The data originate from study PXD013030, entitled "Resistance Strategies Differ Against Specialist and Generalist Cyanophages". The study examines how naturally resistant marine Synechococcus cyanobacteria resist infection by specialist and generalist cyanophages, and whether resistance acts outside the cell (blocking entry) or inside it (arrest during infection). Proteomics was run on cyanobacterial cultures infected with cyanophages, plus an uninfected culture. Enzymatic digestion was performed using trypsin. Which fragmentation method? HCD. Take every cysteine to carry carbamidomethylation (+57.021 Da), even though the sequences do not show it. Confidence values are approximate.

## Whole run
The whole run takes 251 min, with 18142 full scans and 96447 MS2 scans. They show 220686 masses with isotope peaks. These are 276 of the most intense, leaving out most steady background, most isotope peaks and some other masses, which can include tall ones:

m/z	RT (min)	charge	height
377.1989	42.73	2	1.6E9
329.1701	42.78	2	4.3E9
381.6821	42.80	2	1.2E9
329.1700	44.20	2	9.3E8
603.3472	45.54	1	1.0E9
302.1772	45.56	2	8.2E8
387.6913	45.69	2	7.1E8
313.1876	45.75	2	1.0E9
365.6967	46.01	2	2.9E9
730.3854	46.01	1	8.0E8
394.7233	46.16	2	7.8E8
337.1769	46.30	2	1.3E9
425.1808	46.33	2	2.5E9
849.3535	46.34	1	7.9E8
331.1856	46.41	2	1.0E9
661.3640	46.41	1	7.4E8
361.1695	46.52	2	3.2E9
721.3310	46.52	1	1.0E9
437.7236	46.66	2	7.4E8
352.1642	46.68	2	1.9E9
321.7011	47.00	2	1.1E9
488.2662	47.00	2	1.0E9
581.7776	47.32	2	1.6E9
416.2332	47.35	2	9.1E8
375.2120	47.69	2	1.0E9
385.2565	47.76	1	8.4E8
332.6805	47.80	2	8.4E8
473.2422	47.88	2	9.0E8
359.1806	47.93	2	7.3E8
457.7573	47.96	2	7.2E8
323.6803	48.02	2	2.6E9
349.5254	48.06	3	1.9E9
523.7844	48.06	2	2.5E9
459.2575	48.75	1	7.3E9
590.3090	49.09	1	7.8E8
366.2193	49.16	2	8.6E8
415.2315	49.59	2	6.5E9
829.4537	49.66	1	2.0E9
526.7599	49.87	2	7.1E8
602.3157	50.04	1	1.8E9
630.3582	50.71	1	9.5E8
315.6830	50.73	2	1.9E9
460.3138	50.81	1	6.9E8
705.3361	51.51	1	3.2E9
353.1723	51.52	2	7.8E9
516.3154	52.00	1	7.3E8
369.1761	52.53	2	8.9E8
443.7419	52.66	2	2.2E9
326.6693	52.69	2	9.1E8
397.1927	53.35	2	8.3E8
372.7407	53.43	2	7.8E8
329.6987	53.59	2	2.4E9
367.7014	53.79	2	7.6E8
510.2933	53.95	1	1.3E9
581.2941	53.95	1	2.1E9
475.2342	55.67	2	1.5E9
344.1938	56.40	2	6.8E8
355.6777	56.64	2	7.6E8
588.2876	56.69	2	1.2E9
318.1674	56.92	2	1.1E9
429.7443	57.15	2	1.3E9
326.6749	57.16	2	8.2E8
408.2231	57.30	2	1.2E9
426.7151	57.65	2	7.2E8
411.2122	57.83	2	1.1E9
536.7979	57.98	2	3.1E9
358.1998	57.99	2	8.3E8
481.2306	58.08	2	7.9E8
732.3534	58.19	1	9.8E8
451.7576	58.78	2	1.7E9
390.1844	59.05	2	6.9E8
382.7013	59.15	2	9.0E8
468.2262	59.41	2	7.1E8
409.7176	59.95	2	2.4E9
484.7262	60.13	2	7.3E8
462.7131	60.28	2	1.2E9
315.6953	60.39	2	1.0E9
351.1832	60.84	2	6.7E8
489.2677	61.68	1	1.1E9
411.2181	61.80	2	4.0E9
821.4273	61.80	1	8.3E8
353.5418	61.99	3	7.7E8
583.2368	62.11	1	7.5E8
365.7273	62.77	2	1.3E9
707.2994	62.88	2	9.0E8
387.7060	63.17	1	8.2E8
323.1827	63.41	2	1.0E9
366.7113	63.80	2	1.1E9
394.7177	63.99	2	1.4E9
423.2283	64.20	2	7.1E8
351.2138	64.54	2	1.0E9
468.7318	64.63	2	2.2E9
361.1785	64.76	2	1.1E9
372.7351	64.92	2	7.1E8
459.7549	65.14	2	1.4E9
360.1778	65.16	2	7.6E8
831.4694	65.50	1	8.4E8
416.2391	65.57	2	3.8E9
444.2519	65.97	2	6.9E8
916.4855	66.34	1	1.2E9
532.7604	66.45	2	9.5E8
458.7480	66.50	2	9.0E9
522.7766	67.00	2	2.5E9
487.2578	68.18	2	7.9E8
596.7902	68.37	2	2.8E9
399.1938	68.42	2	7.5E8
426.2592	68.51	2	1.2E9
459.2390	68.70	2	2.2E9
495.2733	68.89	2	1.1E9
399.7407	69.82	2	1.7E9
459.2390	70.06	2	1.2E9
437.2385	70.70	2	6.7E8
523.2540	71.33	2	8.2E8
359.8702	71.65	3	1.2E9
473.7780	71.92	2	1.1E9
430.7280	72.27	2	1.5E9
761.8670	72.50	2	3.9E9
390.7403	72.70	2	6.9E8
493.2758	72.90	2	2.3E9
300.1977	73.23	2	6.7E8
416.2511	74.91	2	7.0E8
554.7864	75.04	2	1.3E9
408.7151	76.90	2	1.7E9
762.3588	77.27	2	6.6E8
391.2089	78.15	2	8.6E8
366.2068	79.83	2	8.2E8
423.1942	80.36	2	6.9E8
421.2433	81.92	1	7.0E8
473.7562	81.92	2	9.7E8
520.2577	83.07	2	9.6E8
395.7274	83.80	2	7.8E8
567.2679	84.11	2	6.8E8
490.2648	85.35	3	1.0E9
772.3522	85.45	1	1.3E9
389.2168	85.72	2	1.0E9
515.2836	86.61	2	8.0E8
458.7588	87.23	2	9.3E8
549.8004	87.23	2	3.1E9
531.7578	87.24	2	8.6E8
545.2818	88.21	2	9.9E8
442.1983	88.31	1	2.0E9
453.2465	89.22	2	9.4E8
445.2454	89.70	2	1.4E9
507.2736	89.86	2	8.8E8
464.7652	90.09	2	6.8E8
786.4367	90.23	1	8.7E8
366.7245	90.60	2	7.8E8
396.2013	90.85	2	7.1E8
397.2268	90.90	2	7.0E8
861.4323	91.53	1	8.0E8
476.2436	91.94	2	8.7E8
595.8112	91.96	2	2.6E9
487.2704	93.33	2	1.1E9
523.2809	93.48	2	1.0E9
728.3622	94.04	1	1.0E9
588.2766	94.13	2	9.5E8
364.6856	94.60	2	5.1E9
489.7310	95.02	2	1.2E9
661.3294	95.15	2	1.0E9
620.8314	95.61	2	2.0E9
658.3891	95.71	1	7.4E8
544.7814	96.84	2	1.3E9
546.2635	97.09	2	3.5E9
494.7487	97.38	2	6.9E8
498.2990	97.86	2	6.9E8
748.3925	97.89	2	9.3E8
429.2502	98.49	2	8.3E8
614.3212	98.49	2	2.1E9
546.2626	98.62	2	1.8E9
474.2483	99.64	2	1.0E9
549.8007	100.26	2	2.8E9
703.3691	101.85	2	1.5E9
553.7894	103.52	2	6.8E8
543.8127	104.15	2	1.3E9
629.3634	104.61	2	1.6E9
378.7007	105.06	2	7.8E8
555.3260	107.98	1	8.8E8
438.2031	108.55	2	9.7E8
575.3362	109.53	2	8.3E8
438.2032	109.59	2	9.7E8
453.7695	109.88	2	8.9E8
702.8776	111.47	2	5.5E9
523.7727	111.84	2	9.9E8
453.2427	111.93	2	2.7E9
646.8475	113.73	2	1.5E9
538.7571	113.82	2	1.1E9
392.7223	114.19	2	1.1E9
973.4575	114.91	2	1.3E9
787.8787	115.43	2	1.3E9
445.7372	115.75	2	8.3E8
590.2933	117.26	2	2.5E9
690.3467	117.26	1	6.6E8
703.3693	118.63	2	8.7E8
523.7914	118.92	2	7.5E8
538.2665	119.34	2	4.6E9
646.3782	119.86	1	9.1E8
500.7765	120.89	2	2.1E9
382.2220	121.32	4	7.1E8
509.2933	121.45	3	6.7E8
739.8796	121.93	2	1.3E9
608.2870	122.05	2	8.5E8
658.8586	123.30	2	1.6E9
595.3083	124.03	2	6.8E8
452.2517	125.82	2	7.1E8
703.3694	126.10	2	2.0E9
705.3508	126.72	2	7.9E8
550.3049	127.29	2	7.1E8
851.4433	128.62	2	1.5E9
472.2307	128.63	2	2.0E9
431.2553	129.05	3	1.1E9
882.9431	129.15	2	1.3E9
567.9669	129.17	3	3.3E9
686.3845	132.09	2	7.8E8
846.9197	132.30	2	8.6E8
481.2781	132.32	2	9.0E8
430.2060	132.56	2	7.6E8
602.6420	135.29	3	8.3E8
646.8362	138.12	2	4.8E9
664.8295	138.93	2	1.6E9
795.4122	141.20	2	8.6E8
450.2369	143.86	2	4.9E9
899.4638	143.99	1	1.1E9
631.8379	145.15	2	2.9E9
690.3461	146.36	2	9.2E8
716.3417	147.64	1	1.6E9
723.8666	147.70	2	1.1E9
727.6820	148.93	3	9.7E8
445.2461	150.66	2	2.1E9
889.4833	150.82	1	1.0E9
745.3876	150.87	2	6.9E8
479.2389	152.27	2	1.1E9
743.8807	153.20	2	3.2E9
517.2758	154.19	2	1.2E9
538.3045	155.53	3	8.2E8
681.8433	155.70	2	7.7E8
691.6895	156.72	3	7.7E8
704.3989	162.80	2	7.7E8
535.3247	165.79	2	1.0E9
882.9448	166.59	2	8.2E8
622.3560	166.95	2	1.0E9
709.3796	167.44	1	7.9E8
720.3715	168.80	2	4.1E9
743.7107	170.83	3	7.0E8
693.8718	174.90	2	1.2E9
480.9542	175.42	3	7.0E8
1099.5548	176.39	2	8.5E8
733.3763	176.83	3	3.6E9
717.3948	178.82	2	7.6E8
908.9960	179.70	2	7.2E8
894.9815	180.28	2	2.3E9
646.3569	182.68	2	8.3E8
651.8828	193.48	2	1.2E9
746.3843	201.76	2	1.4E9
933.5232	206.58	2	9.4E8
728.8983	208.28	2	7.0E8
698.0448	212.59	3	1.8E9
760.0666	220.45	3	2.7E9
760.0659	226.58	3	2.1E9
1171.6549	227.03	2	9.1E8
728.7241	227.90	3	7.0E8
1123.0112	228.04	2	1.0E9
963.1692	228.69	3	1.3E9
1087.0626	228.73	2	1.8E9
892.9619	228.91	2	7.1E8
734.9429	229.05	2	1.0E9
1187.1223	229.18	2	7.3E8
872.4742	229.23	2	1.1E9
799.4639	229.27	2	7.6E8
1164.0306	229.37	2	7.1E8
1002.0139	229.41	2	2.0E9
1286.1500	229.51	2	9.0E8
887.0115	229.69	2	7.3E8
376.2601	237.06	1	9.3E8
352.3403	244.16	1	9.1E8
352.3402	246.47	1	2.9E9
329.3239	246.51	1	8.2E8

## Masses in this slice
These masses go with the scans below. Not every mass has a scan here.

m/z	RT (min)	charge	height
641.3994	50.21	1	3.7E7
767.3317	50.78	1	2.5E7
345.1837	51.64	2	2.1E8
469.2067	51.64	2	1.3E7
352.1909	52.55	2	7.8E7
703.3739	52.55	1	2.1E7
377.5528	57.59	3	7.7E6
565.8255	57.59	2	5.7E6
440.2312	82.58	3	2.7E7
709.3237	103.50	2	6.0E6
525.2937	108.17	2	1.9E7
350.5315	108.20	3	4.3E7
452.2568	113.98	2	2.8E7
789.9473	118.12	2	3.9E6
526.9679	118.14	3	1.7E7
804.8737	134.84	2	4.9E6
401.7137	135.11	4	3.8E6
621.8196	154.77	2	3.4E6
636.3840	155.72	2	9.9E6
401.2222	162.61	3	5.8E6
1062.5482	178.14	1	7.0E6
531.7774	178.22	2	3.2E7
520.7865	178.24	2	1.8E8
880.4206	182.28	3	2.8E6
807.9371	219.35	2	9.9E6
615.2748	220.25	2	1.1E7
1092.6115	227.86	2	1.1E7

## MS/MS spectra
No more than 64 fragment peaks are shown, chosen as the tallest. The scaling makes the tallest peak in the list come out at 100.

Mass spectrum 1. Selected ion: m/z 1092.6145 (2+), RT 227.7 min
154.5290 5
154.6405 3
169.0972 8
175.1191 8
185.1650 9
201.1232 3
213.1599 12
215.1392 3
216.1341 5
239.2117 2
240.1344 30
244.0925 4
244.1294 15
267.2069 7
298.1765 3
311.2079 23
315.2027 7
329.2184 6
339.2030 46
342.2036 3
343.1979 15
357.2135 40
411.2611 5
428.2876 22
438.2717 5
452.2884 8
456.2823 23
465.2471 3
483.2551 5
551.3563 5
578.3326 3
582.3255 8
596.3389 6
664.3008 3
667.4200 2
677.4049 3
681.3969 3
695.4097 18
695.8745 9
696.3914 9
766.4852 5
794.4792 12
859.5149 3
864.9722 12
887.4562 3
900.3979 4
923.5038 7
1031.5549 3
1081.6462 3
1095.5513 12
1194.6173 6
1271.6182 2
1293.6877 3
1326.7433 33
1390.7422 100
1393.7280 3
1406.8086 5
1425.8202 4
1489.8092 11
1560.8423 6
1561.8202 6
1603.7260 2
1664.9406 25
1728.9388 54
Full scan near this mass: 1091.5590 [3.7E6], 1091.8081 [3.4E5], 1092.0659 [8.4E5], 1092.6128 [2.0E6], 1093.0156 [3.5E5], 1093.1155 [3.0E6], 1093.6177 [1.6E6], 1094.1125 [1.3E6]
Candidate sequences:
#1 IVSGVPAAVPVVGDFM(ox)VELLR 99%
Peak identities: [(1390.74, "y12"), (1728.94, "y16"), (339.20, "b4-H2O"), (357.21, "b4"), (1326.74, "y12-CH4SO"), (240.13, "PAA internal"), (1664.94, "y16-CH4SO"), (456.28, "b5"), (428.29, "a5"), (695.41, "b8"), (244.13, "VSG internal"), (343.20, "VSGV internal"), (864.97, "y16++"), (1095.55, "y9"), (794.48, "b9"), (213.16, "b2"), (1489.81, "y13"), (695.87, "y12++"), (185.17, "a2"), (175.12, "y1"), (169.10, "PA internal"), (923.50, "y7"), (1194.62, "y10"), (1560.84, "y14"), (329.22, "a4"), (438.27, "b5-H2O"), (766.49, "a9"), (1425.82, "y13-CH4SO"), (1031.55, "y9-CH4SO"), (342.20, "VEL internal"), (677.40, "b8-H2O"), (1293.69, "y11")]

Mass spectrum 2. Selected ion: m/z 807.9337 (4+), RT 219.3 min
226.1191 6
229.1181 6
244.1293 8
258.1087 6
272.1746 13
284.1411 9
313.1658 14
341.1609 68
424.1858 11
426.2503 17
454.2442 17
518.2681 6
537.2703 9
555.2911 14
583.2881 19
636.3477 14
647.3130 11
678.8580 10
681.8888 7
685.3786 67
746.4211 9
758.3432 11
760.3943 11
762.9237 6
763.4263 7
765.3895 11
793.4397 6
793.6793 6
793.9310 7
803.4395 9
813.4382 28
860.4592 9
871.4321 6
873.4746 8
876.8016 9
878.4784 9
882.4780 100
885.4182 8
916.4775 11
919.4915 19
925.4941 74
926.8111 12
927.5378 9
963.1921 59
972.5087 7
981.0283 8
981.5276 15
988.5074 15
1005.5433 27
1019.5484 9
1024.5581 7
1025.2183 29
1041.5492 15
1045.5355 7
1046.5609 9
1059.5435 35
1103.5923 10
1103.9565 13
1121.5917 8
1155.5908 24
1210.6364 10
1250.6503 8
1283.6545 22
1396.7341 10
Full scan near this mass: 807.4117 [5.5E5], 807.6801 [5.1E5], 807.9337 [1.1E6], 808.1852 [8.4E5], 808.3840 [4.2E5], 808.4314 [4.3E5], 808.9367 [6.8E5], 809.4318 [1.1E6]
Candidate sequences:
#1 GPWLEPLRGPN(deam)GLSLDKLQNDIQPWQVR via the M+1 peak 85%
#2 another sequence or form 15%
Peak identities: [(882.48, "y23+++"), (925.49, "y24+++"), (341.16, "b3"), (685.38, "y5"), (963.19, "y25+++"), (1025.22, "y26+++"), (813.44, "y6"), (1005.54, "y17++"), (1155.59, "y9"), (1283.65, "y10"), (583.29, "b5"), (454.24, "b4"), (426.25, "a4"), (1041.55, "y8"), (313.17, "a3"), (555.29, "a5"), (636.35, "PLRGPN(deam) internal"), (916.48, "b17++"), (760.39, "y20+++"), (1103.59, "b10"), (1396.73, "y11"), (284.14, "PW internal"), (244.13, "DK internal"), (763.43, "y12++ 13C"), (229.12, "LD internal"), (226.12, "QP internal"), (762.92, "y12++")]

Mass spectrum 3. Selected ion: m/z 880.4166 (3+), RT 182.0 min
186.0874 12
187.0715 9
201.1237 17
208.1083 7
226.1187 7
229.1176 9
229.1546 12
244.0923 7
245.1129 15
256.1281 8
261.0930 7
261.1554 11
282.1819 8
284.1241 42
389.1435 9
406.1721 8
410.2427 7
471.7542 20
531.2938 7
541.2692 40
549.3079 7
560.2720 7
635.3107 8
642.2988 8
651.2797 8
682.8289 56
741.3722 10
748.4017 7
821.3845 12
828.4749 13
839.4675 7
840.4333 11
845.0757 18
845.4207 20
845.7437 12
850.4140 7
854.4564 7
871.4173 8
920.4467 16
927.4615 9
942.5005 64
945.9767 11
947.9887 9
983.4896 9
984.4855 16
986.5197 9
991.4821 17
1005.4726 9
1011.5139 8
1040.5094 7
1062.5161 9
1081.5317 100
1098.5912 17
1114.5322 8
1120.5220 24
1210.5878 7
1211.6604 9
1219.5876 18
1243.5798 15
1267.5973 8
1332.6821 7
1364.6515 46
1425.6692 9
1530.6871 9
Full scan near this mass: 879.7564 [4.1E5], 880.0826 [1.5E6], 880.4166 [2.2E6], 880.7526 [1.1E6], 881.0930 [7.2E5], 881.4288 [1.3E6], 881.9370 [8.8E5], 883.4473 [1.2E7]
Candidate sequences:
#1 GQYGHVVIEMEPGEP(ox)GSGFEFINK via the M+2 peak 20%
#2 GQYGHVVIEMEP(ox)GEPGSGFEFINK via the M+2 peak 20%
#3 another sequence or form 60%
Peak identities (top candidate): [(984.49, "b9 13C"), (1243.58, "b11"), (186.09, "b2"), (261.16, "y2"), (741.37, "b7"), (389.14, "b4-NH3"), (983.49, "b9"), (406.17, "b4"), (642.30, "b6"), (1114.53, "b10"), (854.46, "b8")]

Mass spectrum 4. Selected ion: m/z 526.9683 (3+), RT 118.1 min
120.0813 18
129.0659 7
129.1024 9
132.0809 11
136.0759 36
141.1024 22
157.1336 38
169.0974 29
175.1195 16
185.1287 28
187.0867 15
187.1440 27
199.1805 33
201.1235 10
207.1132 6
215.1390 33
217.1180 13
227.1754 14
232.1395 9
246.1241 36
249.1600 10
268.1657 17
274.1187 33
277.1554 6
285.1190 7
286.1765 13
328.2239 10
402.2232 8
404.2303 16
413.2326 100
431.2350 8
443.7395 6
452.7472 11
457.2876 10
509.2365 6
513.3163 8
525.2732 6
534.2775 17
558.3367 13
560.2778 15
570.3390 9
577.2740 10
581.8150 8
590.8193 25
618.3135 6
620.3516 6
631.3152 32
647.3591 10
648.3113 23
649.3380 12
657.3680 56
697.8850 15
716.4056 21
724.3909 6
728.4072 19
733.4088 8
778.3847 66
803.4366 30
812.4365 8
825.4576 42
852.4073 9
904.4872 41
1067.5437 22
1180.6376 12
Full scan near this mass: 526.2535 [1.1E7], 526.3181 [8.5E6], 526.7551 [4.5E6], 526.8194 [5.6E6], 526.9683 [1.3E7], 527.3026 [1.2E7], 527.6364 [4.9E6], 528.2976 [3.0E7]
Candidate sequences:
#1 LATLIYTSGTTGRPK 99%
Peak identities: [(904.49, "y9"), (157.13, "a2"), (136.08, "immonium Y"), (803.44, "y8"), (185.13, "b2"), (590.82, "y11++"), (1067.54, "y10"), (716.41, "y7"), (534.28, "y10++"), (268.17, "b3-H2O"), (697.89, "y13++"), (558.34, "y5"), (286.18, "b3"), (1180.64, "y11"), (452.75, "y9++"), (457.29, "y4"), (647.36, "y12++"), (328.22, "TLI internal"), (129.10, "y1-H2O"), (733.41, "y14++"), (402.22, "y8++"), (581.82, "y11-H2O++"), (525.27, "y10-H2O++"), (724.39, "y14-H2O++"), (443.74, "y9-H2O++")]

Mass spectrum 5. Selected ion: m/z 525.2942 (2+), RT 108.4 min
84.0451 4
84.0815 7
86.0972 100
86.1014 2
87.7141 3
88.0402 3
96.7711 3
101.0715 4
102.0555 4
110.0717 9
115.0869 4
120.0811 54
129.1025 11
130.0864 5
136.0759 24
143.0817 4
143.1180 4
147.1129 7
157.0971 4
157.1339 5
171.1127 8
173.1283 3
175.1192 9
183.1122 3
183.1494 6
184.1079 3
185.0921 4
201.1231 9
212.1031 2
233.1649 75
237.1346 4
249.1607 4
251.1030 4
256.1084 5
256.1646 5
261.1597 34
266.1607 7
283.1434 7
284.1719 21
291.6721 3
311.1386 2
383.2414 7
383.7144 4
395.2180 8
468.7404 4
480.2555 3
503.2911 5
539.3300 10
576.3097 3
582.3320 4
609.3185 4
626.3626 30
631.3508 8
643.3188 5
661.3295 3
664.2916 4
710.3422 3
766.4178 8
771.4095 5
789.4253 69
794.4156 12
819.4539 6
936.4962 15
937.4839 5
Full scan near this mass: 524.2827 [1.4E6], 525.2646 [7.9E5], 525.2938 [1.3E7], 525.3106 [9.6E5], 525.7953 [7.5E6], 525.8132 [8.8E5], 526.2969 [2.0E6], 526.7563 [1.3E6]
Candidate sequences:
#1 LFYSGVVHK 99%
Peak identities: [(86.10, "immonium L/I"), (233.16, "a2"), (789.43, "y7"), (120.08, "immonium F"), (261.16, "b2"), (626.36, "y6"), (136.08, "immonium Y"), (284.17, "y2"), (936.50, "y8"), (129.10, "y1-H2O"), (539.33, "y5"), (110.07, "immonium H"), (766.42, "b7"), (395.22, "y7++"), (266.16, "y2-H2O"), (147.11, "y1"), (283.14, "FY-CO internal"), (383.24, "y3"), (84.08, "immonium K-NH3"), (771.41, "y7-H2O"), (256.16, "GVV internal"), (130.09, "y1-NH3"), (237.13, "VH internal"), (251.10, "YS internal"), (157.10, "GV internal"), (311.14, "FY internal")]

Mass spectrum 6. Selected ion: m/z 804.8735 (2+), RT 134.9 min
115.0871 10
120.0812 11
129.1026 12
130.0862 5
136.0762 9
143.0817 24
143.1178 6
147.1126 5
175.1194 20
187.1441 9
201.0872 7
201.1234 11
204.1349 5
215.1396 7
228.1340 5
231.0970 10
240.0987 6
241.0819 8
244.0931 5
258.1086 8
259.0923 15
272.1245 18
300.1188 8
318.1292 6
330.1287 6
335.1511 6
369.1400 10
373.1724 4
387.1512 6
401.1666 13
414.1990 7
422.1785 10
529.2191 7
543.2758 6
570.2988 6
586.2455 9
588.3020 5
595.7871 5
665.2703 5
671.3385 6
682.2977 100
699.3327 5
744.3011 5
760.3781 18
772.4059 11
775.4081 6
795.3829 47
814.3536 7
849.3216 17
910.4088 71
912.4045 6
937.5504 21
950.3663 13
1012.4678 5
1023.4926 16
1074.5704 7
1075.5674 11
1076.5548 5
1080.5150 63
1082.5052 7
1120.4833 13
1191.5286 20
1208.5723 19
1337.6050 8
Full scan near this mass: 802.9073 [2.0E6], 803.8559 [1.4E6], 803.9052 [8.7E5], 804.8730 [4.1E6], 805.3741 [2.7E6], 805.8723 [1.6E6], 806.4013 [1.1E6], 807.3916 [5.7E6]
Candidate sequences:
#1 AAEEQGIDLPYSCR 99%
Peak identities: [(682.30, "y5"), (910.41, "y7"), (1080.52, "y9"), (795.38, "y6"), (143.08, "b2"), (175.12, "y1"), (1208.57, "y10"), (272.12, "b3"), (1023.49, "y8"), (259.09, "EE internal"), (401.17, "b4"), (115.09, "a2"), (369.14, "EEQ-H2O internal"), (422.18, "y3"), (231.10, "EE-CO internal"), (136.08, "immonium Y"), (586.25, "b6"), (241.08, "EE-H2O internal"), (258.11, "EQ internal"), (1337.61, "y11"), (201.09, "AE internal"), (529.22, "b5"), (414.20, "QGID internal"), (814.35, "b8"), (671.34, "a7"), (240.10, "EQ-H2O internal"), (335.15, "y2"), (330.13, "AEE internal"), (387.15, "EEQ internal"), (699.33, "b7"), (665.27, "y5-NH3"), (595.79, "y10-H2O++"), (373.17, "a4")]

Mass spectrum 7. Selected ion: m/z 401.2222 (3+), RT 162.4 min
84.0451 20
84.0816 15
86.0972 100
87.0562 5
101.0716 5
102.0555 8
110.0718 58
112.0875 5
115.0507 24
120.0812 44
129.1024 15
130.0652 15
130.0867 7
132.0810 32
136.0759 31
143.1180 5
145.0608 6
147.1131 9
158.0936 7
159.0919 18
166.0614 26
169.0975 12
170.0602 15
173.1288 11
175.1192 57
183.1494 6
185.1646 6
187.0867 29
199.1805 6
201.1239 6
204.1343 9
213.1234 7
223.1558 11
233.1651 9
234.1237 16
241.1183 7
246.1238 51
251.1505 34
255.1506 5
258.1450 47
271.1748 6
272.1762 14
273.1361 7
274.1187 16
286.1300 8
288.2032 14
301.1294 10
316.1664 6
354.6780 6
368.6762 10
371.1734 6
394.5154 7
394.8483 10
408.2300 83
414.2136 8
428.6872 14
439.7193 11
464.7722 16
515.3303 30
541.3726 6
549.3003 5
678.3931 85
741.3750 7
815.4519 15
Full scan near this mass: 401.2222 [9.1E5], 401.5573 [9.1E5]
Candidate sequences:
#1 SWLHYINLR 99%
Peak identities: [(86.10, "immonium L/I"), (678.39, "y5"), (408.23, "y6++"), (110.07, "immonium H"), (175.12, "y1"), (246.12, "a2"), (251.15, "LH internal"), (136.08, "immonium Y"), (515.33, "y4"), (159.09, "immonium W"), (464.77, "y7++"), (274.12, "b2"), (815.45, "y6"), (288.20, "y2"), (223.16, "LH-CO internal"), (301.13, "HY internal"), (414.21, "LHY internal"), (273.14, "HY-CO internal"), (158.09, "y1-NH3"), (271.17, "y2-NH3"), (87.06, "immonium N"), (549.30, "y8-NH3++"), (112.09, "immonium R-NH3")]

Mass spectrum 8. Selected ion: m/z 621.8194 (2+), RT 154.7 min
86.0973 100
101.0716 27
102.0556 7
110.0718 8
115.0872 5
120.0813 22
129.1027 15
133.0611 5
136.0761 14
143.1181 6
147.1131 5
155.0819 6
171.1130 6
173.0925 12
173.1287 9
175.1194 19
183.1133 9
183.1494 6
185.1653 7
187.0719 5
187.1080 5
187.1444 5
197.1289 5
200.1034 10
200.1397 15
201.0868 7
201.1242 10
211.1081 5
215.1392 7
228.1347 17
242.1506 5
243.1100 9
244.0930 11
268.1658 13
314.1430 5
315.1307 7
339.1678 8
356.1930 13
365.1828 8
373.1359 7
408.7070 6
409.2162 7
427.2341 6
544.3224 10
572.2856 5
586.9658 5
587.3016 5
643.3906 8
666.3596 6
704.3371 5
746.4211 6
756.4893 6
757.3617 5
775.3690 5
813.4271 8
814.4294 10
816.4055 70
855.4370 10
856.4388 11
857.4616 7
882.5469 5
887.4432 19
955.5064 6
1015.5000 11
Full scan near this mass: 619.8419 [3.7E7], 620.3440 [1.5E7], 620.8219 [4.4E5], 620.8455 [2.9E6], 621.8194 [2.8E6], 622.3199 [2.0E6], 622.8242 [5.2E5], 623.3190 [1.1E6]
Candidate sequences:
#1 LNQAPFYFSR 99%
Peak identities: [(86.10, "immonium L/I"), (816.41, "y6"), (101.07, "immonium Q"), (120.08, "immonium F"), (175.12, "y1"), (887.44, "y7"), (228.13, "b2"), (200.14, "a2"), (136.08, "immonium Y"), (356.19, "b3"), (1015.50, "y8"), (200.10, "QA internal"), (243.11, "NQ internal"), (339.17, "b3-NH3"), (409.22, "y3"), (408.71, "y6++"), (427.23, "b4"), (211.11, "b2-NH3"), (572.29, "y4")]

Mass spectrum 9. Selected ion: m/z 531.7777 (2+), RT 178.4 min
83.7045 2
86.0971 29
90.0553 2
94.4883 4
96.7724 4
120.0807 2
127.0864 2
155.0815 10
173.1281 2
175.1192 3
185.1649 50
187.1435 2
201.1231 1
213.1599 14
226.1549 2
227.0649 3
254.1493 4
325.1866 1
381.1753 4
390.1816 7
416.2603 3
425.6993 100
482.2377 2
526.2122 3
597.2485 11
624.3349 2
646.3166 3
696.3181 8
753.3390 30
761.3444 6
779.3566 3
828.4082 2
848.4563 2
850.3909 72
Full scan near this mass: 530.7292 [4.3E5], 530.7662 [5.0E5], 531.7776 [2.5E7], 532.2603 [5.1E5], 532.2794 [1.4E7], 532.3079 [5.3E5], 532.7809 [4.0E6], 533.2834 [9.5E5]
Candidate sequences:
#1 VLPGVAALDDA, carrying a sodium ion in place of a proton (+21.982 Da) at an undetermined site 90%
Peak identities: [(850.39, "y9"), (185.16, "a2"), (753.34, "y8"), (86.10, "immonium L/I"), (213.16, "b2"), (597.25, "y6"), (155.08, "PG internal"), (696.32, "y7"), (254.15, "PGV internal"), (526.21, "y5"), (127.09, "PG-CO internal"), (90.06, "y1"), (325.19, "PGVA internal")]

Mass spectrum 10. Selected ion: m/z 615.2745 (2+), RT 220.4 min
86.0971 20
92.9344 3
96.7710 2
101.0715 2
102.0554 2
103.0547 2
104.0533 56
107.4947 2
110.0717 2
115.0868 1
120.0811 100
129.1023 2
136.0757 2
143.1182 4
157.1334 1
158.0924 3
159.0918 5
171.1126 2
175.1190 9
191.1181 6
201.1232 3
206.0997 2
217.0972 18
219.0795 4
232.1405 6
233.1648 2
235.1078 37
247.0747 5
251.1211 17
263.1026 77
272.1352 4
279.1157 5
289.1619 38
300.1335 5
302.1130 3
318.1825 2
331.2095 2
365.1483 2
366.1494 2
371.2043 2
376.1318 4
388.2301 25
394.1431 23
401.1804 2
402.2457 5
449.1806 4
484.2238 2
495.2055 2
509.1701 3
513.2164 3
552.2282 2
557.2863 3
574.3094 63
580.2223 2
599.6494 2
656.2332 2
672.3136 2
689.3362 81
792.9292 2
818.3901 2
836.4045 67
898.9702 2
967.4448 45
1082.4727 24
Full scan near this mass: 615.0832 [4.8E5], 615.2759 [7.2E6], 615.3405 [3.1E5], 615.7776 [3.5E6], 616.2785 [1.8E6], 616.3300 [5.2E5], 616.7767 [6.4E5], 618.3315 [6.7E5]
Candidate sequences:
#1 FDMFDWVGGR 99%
Peak identities: [(120.08, "immonium F"), (689.34, "y6"), (263.10, "b2"), (836.40, "y7"), (574.31, "y5"), (104.05, "immonium M"), (967.44, "y8"), (289.16, "y3"), (235.11, "a2"), (388.23, "y4"), (1082.47, "y9"), (394.14, "b3"), (251.12, "MF-CO internal"), (175.12, "y1"), (232.14, "y2"), (247.07, "DM internal"), (159.09, "immonium W"), (279.12, "MF internal"), (376.13, "b3-H2O"), (219.08, "DM-CO internal"), (449.18, "FDW internal"), (272.14, "y3-NH3"), (302.11, "DW internal"), (158.09, "y1-NH3"), (509.17, "DMFD internal"), (557.29, "y5-NH3"), (366.15, "a3"), (371.20, "y4-NH3"), (656.23, "b5"), (672.31, "y6-NH3"), (580.22, "MFDW internal"), (818.39, "y7-H2O"), (401.18, "DWV internal"), (484.22, "y8++")]

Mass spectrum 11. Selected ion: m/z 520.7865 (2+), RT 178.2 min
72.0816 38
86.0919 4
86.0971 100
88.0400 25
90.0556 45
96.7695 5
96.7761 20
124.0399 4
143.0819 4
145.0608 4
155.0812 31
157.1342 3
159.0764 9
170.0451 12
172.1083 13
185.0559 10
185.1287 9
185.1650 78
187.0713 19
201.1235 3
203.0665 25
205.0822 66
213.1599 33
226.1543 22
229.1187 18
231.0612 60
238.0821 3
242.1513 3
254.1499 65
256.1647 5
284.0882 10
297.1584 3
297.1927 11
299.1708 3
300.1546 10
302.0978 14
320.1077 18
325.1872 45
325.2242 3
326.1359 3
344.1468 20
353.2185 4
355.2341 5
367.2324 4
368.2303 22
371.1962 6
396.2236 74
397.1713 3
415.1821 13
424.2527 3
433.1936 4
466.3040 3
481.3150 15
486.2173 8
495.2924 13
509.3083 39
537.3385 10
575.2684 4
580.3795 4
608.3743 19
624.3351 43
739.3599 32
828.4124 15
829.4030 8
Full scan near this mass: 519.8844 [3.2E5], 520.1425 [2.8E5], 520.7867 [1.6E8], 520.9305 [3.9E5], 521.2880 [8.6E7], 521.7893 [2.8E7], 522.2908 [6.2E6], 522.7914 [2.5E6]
Relative to scan 9, this peptide measures about 21.98 Da lighter. The peaks in common include that scan's b2 and y1. Moved by the same mass: that scan's y6 to 575.27, y9 to 828.41.
Candidate sequences:
#1 VLPGVAALDDA 99%
Peak identities: [(86.10, "immonium L/I"), (185.17, "a2"), (396.22, "PGVAA internal"), (205.08, "y2"), (254.15, "PGV internal"), (231.06, "DD internal"), (90.06, "y1"), (325.19, "PGVA internal"), (509.31, "PGVAAL internal"), (72.08, "immonium V"), (213.16, "b2"), (155.08, "PG internal"), (203.07, "DD-CO internal"), (88.04, "immonium D"), (344.15, "LDD internal"), (608.37, "b7"), (187.07, "y2-H2O"), (320.11, "y3"), (229.12, "LD internal"), (828.41, "y9"), (302.10, "y3-H2O"), (415.18, "y4-H2O"), (300.15, "ALD internal"), (537.34, "b6"), (185.13, "AL internal"), (486.22, "y5-H2O"), (371.20, "AALD internal"), (355.23, "VAAL internal"), (256.16, "AAL internal"), (367.23, "b4"), (433.19, "y4"), (575.27, "y6"), (580.38, "a7"), (143.08, "AA internal"), (466.30, "b5"), (157.13, "AL-CO internal"), (242.15, "VAA internal"), (299.17, "GVAA internal"), (201.12, "LD-CO internal")]

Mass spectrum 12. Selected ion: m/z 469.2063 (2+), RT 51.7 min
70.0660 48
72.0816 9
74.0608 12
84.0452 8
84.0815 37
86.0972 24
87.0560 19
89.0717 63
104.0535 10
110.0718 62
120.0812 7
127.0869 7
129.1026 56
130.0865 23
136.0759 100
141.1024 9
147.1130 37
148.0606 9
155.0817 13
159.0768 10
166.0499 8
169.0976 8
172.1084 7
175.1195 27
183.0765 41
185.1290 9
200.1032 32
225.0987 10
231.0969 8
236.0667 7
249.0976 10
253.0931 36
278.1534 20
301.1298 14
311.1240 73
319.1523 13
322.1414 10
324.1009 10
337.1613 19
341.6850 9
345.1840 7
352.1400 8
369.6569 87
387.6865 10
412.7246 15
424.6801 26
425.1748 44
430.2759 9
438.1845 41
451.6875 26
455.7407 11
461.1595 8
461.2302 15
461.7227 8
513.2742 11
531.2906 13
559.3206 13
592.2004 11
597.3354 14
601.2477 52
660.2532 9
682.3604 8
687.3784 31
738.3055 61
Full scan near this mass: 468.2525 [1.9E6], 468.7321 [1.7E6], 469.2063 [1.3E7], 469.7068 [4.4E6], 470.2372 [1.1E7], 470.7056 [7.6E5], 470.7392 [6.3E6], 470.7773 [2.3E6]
Candidate sequences:
#1 AQHYCMK 99%
Peak identities: [(136.08, "immonium Y"), (369.66, "y5++"), (110.07, "immonium H"), (738.31, "y5"), (129.10, "y1-H2O"), (601.25, "y4"), (425.17, "y6-NH3++"), (183.08, "b2-NH3"), (438.18, "y3"), (84.08, "immonium K-NH3"), (147.11, "y1"), (200.10, "b2"), (130.09, "y1-NH3"), (278.15, "y2"), (337.16, "b3"), (301.13, "y4++"), (319.15, "b3-H2O"), (592.20, "HYCM internal"), (104.05, "immonium M"), (324.10, "YC internal"), (660.25, "b5"), (84.05, "immonium Q-NH3"), (461.16, "HYC internal"), (172.11, "a2")]

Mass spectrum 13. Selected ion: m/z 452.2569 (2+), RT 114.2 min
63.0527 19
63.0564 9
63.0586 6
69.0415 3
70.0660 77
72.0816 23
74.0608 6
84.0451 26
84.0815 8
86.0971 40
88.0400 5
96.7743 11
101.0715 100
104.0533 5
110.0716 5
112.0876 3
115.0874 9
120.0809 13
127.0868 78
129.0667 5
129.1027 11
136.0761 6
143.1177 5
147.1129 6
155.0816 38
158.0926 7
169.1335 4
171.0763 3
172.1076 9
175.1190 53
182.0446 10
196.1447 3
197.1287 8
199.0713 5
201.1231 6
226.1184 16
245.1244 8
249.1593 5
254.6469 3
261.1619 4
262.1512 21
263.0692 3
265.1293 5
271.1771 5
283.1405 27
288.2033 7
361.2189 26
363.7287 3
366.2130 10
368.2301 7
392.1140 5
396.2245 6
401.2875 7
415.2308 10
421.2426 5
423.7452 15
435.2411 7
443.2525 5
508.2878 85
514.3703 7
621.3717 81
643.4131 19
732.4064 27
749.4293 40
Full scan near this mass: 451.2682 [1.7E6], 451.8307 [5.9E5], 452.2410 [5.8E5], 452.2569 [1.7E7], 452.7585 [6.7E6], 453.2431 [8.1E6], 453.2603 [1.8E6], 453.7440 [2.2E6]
Candidate sequences:
#1 GPQLFVSR 99%
Peak identities: [(101.07, "immonium Q"), (508.29, "y4"), (621.37, "y5"), (127.09, "a2"), (70.07, "immonium P"), (175.12, "y1"), (86.10, "immonium L/I"), (749.43, "y6"), (155.08, "b2"), (732.41, "y6-NH3"), (283.14, "b3"), (84.05, "immonium Q-NH3"), (361.22, "y3"), (72.08, "immonium V"), (262.15, "y2"), (226.12, "PQ internal"), (423.75, "y7++"), (120.08, "immonium F"), (366.21, "y6-H2O++"), (415.23, "y7-NH3++"), (245.12, "y2-NH3"), (158.09, "y1-NH3"), (368.23, "a4"), (396.22, "b4"), (443.25, "parent-H2O++"), (265.13, "b3-H2O"), (261.16, "LF internal"), (112.09, "immonium R-NH3"), (254.65, "y4++")]

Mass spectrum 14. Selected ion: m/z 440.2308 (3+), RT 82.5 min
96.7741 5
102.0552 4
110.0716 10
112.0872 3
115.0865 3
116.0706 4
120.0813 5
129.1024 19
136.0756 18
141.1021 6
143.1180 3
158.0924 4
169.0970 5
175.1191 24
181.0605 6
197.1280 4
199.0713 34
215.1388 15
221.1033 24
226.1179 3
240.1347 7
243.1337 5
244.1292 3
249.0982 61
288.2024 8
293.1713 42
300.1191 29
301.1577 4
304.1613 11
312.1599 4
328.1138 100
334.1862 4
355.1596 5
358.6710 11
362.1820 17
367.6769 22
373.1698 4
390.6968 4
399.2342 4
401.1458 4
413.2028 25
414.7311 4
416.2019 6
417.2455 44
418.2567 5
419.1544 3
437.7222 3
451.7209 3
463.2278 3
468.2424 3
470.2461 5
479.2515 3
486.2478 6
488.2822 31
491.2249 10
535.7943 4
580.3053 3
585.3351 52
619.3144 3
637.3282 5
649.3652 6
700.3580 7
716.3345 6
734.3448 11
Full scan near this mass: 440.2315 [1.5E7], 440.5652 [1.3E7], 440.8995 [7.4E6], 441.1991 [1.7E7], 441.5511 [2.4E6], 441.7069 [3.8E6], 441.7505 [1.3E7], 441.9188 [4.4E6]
Candidate sequences:
#1 (pyro)-QHIEKDPALER 99%
Peak identities: [(249.10, "b2"), (585.34, "y5"), (417.25, "y3"), (293.17, "y5++"), (488.28, "y4"), (175.12, "y1"), (221.10, "a2"), (367.68, "b6++"), (362.18, "b3"), (215.14, "IE-CO internal"), (358.67, "b6-H2O++"), (734.34, "b6"), (304.16, "y2"), (491.22, "b4"), (110.07, "immonium H"), (700.36, "y6"), (141.10, "PA-CO internal"), (716.33, "b6-H2O"), (416.20, "b7++"), (470.25, "y8-H2O++"), (169.10, "PA internal"), (355.16, "EKD-H2O internal"), (243.13, "IE internal"), (102.06, "immonium E"), (373.17, "EKD internal"), (334.19, "a3"), (158.09, "y1-NH3"), (414.73, "y7++"), (535.79, "y9++"), (301.16, "b5-H2O++"), (399.23, "y3-H2O"), (451.72, "b8++"), (479.25, "y8++"), (244.13, "KD internal"), (112.09, "immonium R-NH3"), (619.31, "b5"), (463.23, "a4")]

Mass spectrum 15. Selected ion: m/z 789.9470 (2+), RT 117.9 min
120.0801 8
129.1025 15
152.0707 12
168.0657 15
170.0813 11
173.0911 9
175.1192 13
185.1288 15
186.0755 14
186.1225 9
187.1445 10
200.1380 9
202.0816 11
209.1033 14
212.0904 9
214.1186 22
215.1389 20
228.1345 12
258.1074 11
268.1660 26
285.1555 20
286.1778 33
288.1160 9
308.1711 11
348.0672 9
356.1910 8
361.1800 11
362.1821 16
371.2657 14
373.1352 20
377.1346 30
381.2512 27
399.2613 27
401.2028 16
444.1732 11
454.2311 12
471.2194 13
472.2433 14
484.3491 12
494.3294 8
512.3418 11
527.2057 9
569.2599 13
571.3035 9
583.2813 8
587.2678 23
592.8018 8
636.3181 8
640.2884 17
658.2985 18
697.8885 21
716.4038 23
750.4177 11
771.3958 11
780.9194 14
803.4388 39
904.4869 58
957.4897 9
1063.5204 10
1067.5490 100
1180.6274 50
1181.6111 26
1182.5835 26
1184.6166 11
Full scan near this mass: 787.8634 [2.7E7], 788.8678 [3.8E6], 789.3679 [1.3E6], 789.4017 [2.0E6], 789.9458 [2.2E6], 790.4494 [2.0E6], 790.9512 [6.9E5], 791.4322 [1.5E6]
The same neutral mass as scan 4, in a different charge state and at about the same time. Shared peaks include that scan's b2, b3, y7, y8, y9, y10, y11 and y13++.
Candidate sequences:
#1 LATLIYTSGTTGRPK 99%
Peak identities: [(1067.55, "y10"), (904.49, "y9"), (1180.63, "y11"), (803.44, "y8"), (286.18, "b3"), (381.25, "b4-H2O"), (399.26, "b4"), (268.17, "b3-H2O"), (716.40, "y7"), (697.89, "y13++"), (185.13, "b2"), (129.10, "y1-H2O"), (371.27, "a4"), (484.35, "a5"), (512.34, "b5"), (494.33, "b5-H2O")]

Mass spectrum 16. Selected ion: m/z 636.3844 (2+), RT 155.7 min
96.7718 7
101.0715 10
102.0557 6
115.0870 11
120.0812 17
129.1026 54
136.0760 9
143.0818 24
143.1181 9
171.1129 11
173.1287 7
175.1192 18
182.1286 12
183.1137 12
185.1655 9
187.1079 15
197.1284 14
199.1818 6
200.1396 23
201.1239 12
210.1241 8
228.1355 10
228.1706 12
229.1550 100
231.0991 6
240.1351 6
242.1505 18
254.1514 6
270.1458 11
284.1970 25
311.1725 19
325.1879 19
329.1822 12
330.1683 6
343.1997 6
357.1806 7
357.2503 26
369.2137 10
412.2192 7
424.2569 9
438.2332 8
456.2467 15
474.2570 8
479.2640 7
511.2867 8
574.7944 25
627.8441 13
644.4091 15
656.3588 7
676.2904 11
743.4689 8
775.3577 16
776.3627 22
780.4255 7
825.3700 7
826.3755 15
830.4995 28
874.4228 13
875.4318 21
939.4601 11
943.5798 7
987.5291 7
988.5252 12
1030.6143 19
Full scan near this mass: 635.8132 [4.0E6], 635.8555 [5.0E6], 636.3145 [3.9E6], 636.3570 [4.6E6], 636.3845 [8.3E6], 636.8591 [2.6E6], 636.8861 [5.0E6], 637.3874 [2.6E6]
Candidate sequences:
#1 AAVSLSVSTVKPL 99%
Peak identities: [(229.16, "y2"), (830.50, "y8"), (357.25, "y3"), (143.08, "b2"), (311.17, "b4-H2O"), (1030.61, "y10"), (242.15, "b3"), (329.18, "b4"), (115.09, "a2"), (424.26, "b5-H2O"), (743.47, "y7"), (511.29, "b6-H2O"), (943.58, "y9")]

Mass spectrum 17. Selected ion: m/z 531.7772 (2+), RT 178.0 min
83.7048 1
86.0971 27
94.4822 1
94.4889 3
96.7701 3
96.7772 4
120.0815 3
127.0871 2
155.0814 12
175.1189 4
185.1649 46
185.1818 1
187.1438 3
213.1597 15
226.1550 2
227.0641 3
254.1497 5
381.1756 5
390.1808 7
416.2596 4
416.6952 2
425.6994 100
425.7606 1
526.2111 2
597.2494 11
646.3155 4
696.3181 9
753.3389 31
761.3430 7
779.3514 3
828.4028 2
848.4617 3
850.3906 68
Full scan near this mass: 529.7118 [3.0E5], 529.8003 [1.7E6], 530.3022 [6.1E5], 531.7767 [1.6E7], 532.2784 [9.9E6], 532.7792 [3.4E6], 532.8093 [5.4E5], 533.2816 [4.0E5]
The same precursor as scan 9 and at about the same time. A modification may sit on another residue here, which would move the fragments between the two sites. Shared peaks include that scan's b2, y5, y6, y7, y8 and y9.
Candidate sequences:
#1 VLPGVAALDDA and a sodium ion in place of a proton (+21.982 Da), position not fixed by the fragments 90%
Peak identities: [(850.39, "y9"), (185.16, "a2"), (753.34, "y8"), (86.10, "immonium L/I"), (213.16, "b2"), (155.08, "PG internal"), (597.25, "y6"), (696.32, "y7"), (254.15, "PGV internal"), (227.06, "y2"), (526.21, "y5"), (127.09, "PG-CO internal")]

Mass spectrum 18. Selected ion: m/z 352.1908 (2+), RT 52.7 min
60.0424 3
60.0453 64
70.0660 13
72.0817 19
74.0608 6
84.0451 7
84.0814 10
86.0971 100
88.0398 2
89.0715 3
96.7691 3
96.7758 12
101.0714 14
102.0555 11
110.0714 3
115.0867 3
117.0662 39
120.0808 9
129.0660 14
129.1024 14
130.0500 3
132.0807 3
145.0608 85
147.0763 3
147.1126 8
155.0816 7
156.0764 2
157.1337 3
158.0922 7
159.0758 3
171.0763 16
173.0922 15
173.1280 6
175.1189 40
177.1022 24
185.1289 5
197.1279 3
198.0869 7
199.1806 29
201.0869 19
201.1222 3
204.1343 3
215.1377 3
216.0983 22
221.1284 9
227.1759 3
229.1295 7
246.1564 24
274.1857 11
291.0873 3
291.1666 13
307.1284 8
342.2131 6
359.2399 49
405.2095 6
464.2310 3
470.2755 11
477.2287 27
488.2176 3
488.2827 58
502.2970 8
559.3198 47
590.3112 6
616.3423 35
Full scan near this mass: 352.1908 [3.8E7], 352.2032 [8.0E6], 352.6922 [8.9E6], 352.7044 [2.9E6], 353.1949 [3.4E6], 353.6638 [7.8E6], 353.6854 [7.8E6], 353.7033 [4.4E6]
Candidate sequences:
#1 SGAELAR 99%
Peak identities: [(86.10, "immonium L/I"), (145.06, "b2"), (60.05, "a1"), (488.28, "y4"), (359.24, "y3"), (559.32, "y5"), (175.12, "y1"), (117.07, "a2"), (616.34, "y6"), (246.16, "y2"), (216.10, "b3"), (201.09, "AE internal"), (173.09, "AE-CO internal"), (101.07, "GA-CO internal"), (129.07, "GA internal"), (470.28, "y4-H2O"), (102.06, "immonium E"), (158.09, "y1-NH3"), (198.09, "b3-H2O"), (84.05, "immonium E-H2O"), (229.13, "y2-NH3"), (342.21, "y3-NH3"), (185.13, "LA internal"), (157.13, "LA-CO internal")]

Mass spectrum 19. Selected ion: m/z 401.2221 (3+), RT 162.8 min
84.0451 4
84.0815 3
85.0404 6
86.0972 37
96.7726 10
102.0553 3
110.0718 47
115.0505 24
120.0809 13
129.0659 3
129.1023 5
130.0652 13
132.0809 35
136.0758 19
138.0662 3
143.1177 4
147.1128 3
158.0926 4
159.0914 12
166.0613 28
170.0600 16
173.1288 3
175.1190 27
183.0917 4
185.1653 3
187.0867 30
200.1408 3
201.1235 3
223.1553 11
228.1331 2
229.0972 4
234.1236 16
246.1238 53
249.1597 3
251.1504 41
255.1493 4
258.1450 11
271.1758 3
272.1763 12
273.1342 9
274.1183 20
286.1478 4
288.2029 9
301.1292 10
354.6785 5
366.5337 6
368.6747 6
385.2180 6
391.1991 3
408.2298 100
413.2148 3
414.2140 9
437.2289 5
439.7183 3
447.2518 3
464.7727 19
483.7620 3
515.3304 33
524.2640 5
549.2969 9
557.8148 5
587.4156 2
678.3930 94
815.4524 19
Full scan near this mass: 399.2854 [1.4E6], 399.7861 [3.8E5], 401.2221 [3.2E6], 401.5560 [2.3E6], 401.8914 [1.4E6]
Same precursor as scan 7 and at about the same time. The peaks in common include that scan's b2, y1, y2, y4, y5, y6, y6++ and y7++.
Candidate sequences:
#1 SWLHYINLR 99%
Peak identities: [(408.23, "y6++"), (678.39, "y5"), (246.12, "a2"), (110.07, "immonium H"), (251.15, "LH internal"), (86.10, "immonium L/I"), (515.33, "y4"), (175.12, "y1"), (274.12, "b2"), (815.45, "y6"), (136.08, "immonium Y"), (464.77, "y7++"), (159.09, "immonium W"), (223.16, "LH-CO internal"), (301.13, "HY internal"), (549.30, "y8-NH3++"), (414.21, "LHY internal"), (288.20, "y2"), (273.13, "HY-CO internal"), (385.22, "y3-NH3"), (557.81, "y8++"), (437.23, "WLH internal"), (524.26, "b4"), (158.09, "y1-NH3"), (200.14, "IN-CO internal"), (271.18, "y2-NH3"), (391.20, "YIN internal"), (228.13, "IN internal")]

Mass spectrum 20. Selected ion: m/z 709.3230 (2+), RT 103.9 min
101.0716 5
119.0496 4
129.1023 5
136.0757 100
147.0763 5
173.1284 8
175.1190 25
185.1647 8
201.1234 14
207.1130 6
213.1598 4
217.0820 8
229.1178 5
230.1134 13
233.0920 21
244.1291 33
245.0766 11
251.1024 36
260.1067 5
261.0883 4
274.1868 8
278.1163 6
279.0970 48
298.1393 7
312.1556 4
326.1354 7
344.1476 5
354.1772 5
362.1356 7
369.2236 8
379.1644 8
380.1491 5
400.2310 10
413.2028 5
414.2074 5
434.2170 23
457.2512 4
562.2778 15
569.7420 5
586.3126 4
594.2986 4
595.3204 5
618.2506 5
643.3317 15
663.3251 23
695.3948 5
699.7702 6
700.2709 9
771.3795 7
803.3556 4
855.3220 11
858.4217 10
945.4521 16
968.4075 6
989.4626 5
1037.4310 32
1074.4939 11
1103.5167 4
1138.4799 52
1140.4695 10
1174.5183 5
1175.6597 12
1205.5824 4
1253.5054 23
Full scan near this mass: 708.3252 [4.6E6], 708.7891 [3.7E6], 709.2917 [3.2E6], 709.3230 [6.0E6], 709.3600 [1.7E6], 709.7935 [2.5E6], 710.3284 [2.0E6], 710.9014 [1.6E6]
Candidate sequences:
#1 EDVESSQGWRPQ 99%
Peak identities: [(244.13, "y2"), (945.45, "y8"), (643.33, "y5"), (245.08, "b2"), (1074.49, "y9"), (400.23, "y3"), (858.42, "y7"), (217.08, "a2"), (326.14, "b3-H2O"), (1174.52, "b10"), (344.15, "b3"), (147.08, "y1"), (101.07, "immonium Q"), (586.31, "y4")]

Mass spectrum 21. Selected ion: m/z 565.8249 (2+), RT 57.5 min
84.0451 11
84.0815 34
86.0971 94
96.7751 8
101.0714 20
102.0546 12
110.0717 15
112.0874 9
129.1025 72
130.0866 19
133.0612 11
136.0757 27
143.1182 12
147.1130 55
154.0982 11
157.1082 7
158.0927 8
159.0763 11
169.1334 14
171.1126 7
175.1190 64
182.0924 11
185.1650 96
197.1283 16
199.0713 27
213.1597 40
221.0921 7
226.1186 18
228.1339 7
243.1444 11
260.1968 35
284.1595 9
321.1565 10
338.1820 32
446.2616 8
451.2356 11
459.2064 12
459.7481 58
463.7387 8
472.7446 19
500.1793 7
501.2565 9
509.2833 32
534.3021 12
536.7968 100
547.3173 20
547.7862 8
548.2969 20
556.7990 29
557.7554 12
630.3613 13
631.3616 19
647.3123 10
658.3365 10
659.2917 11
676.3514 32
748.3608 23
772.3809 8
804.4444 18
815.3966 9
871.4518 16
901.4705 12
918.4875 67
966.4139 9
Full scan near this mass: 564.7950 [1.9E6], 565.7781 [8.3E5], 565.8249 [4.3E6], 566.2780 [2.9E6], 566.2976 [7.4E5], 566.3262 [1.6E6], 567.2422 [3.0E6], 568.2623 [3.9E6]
Candidate sequences:
#1 LVNKETGEIK 99%
Peak identities: [(185.17, "a2"), (86.10, "immonium L/I"), (129.10, "y1-H2O"), (918.49, "y8"), (459.75, "y8++"), (147.11, "y1"), (213.16, "b2"), (260.20, "y2"), (84.08, "immonium K-NH3"), (509.28, "y9++"), (676.35, "y6"), (130.09, "y1-NH3"), (804.44, "y7"), (871.45, "b8"), (102.05, "immonium E"), (901.47, "y8-NH3"), (451.24, "y8-NH3++"), (84.05, "immonium E-H2O"), (243.14, "NK internal"), (159.08, "TG internal"), (658.34, "y6-H2O"), (284.16, "b5-NH3++"), (446.26, "y4")]

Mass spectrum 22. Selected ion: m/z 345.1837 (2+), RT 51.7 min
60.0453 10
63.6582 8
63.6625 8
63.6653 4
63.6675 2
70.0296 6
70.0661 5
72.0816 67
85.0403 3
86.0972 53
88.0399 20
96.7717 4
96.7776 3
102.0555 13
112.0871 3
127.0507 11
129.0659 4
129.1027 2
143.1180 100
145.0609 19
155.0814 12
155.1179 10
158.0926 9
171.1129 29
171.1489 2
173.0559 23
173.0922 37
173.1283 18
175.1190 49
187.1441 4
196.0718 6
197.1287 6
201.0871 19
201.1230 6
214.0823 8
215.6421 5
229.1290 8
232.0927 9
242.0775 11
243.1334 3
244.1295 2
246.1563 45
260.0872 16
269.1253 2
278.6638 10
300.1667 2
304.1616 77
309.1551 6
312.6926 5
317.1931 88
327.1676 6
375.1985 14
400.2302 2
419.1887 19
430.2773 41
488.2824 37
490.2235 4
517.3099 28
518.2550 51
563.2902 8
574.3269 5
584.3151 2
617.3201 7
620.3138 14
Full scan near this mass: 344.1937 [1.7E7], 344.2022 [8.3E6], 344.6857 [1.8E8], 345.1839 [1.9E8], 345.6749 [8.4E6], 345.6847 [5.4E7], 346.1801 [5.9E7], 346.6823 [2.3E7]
Candidate sequences:
#1 DGSLAAR 99%
Peak identities: [(317.19, "y3"), (86.10, "immonium L/I"), (175.12, "y1"), (246.16, "y2"), (430.28, "y4"), (517.31, "y5"), (173.06, "b2"), (88.04, "a1"), (145.06, "a2"), (260.09, "b3"), (242.08, "b3-H2O"), (60.05, "immonium S"), (278.66, "y6-H2O++"), (158.09, "y1-NH3"), (232.09, "a3"), (229.13, "y2-NH3"), (215.64, "y4++"), (574.33, "y6"), (112.09, "immonium R-NH3"), (300.17, "y3-NH3")]

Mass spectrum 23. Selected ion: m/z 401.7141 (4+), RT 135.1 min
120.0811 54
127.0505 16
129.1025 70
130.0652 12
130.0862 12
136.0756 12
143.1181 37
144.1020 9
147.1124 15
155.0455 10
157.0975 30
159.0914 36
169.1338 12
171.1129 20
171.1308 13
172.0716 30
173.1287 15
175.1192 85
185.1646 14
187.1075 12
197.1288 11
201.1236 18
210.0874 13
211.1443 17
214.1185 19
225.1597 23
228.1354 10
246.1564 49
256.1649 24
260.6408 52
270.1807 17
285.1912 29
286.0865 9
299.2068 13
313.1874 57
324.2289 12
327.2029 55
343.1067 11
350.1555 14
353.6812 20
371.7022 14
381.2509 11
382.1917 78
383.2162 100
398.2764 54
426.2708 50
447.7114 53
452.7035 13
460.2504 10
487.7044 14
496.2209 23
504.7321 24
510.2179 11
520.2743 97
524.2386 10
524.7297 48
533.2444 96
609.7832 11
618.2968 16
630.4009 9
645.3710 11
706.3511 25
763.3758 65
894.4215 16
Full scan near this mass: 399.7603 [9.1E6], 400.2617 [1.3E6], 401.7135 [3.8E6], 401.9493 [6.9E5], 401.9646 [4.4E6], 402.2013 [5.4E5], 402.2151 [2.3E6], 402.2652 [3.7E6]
Candidate sequences:
#1 VGVIGIGNMGWHHAR 99%
Peak identities: [(383.22, "y3"), (520.27, "y4"), (533.24, "y9++"), (175.12, "y1"), (382.19, "y6++"), (129.10, "a2"), (763.38, "y6"), (327.20, "GVIG internal"), (398.28, "a5"), (447.71, "y7++"), (260.64, "y4++"), (426.27, "b5"), (246.16, "y2"), (524.73, "y9-NH3++"), (143.12, "IG-CO internal"), (159.09, "immonium W"), (172.07, "GN internal"), (157.10, "b2"), (706.35, "y5"), (504.73, "y8++"), (256.16, "b3"), (496.22, "y8-NH3++"), (353.68, "y5++"), (171.11, "IG internal"), (270.18, "GVI internal"), (894.42, "y7"), (618.30, "y11++"), (609.78, "y11-NH3++"), (228.14, "GIG internal")]

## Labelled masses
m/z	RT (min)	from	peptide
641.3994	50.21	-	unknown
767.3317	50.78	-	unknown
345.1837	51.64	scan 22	DGSLAAR
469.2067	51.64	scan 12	AQHYCMK
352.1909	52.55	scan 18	SGAELAR
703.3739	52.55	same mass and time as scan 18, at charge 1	SGAELAR
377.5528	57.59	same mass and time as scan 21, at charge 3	LVNKETGEIK
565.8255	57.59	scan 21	LVNKETGEIK
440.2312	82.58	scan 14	(pyro)-QHIEKDPALER
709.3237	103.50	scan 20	EDVESSQGWRPQ
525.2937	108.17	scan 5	LFYSGVVHK
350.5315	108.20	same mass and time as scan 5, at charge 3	LFYSGVVHK
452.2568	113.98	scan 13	GPQLFVSR
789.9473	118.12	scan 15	LATLIYTSGTTGRPK
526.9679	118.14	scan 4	LATLIYTSGTTGRPK
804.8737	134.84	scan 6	AAEEQGIDLPYSCR
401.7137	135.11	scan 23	VGVIGIGNMGWHHAR
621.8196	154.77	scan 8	LNQAPFYFSR
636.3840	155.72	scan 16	AAVSLSVSTVKPL
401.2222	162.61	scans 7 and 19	SWLHYINLR
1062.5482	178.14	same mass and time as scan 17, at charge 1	VLPGVAALDDA plus a sodium ion in place of a proton (+21.982 Da), site not determined
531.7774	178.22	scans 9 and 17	VLPGVAALDDA and a sodium ion in place of a proton (+21.982 Da), position not fixed by the fragments
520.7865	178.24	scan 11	VLPGVAALDDA
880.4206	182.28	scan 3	GQYGHVVIEMEPGEP(ox)GSGFEFINK via the M+2 peak (only a guess)
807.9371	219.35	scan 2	GPWLEPLRGPN(deam)GLSLDKLQNDIQPWQVR via the M+1 peak
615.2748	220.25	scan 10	FDMFDWVGGR
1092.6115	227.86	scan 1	IVSGVPAAVPVVGDFM(ox)VELLR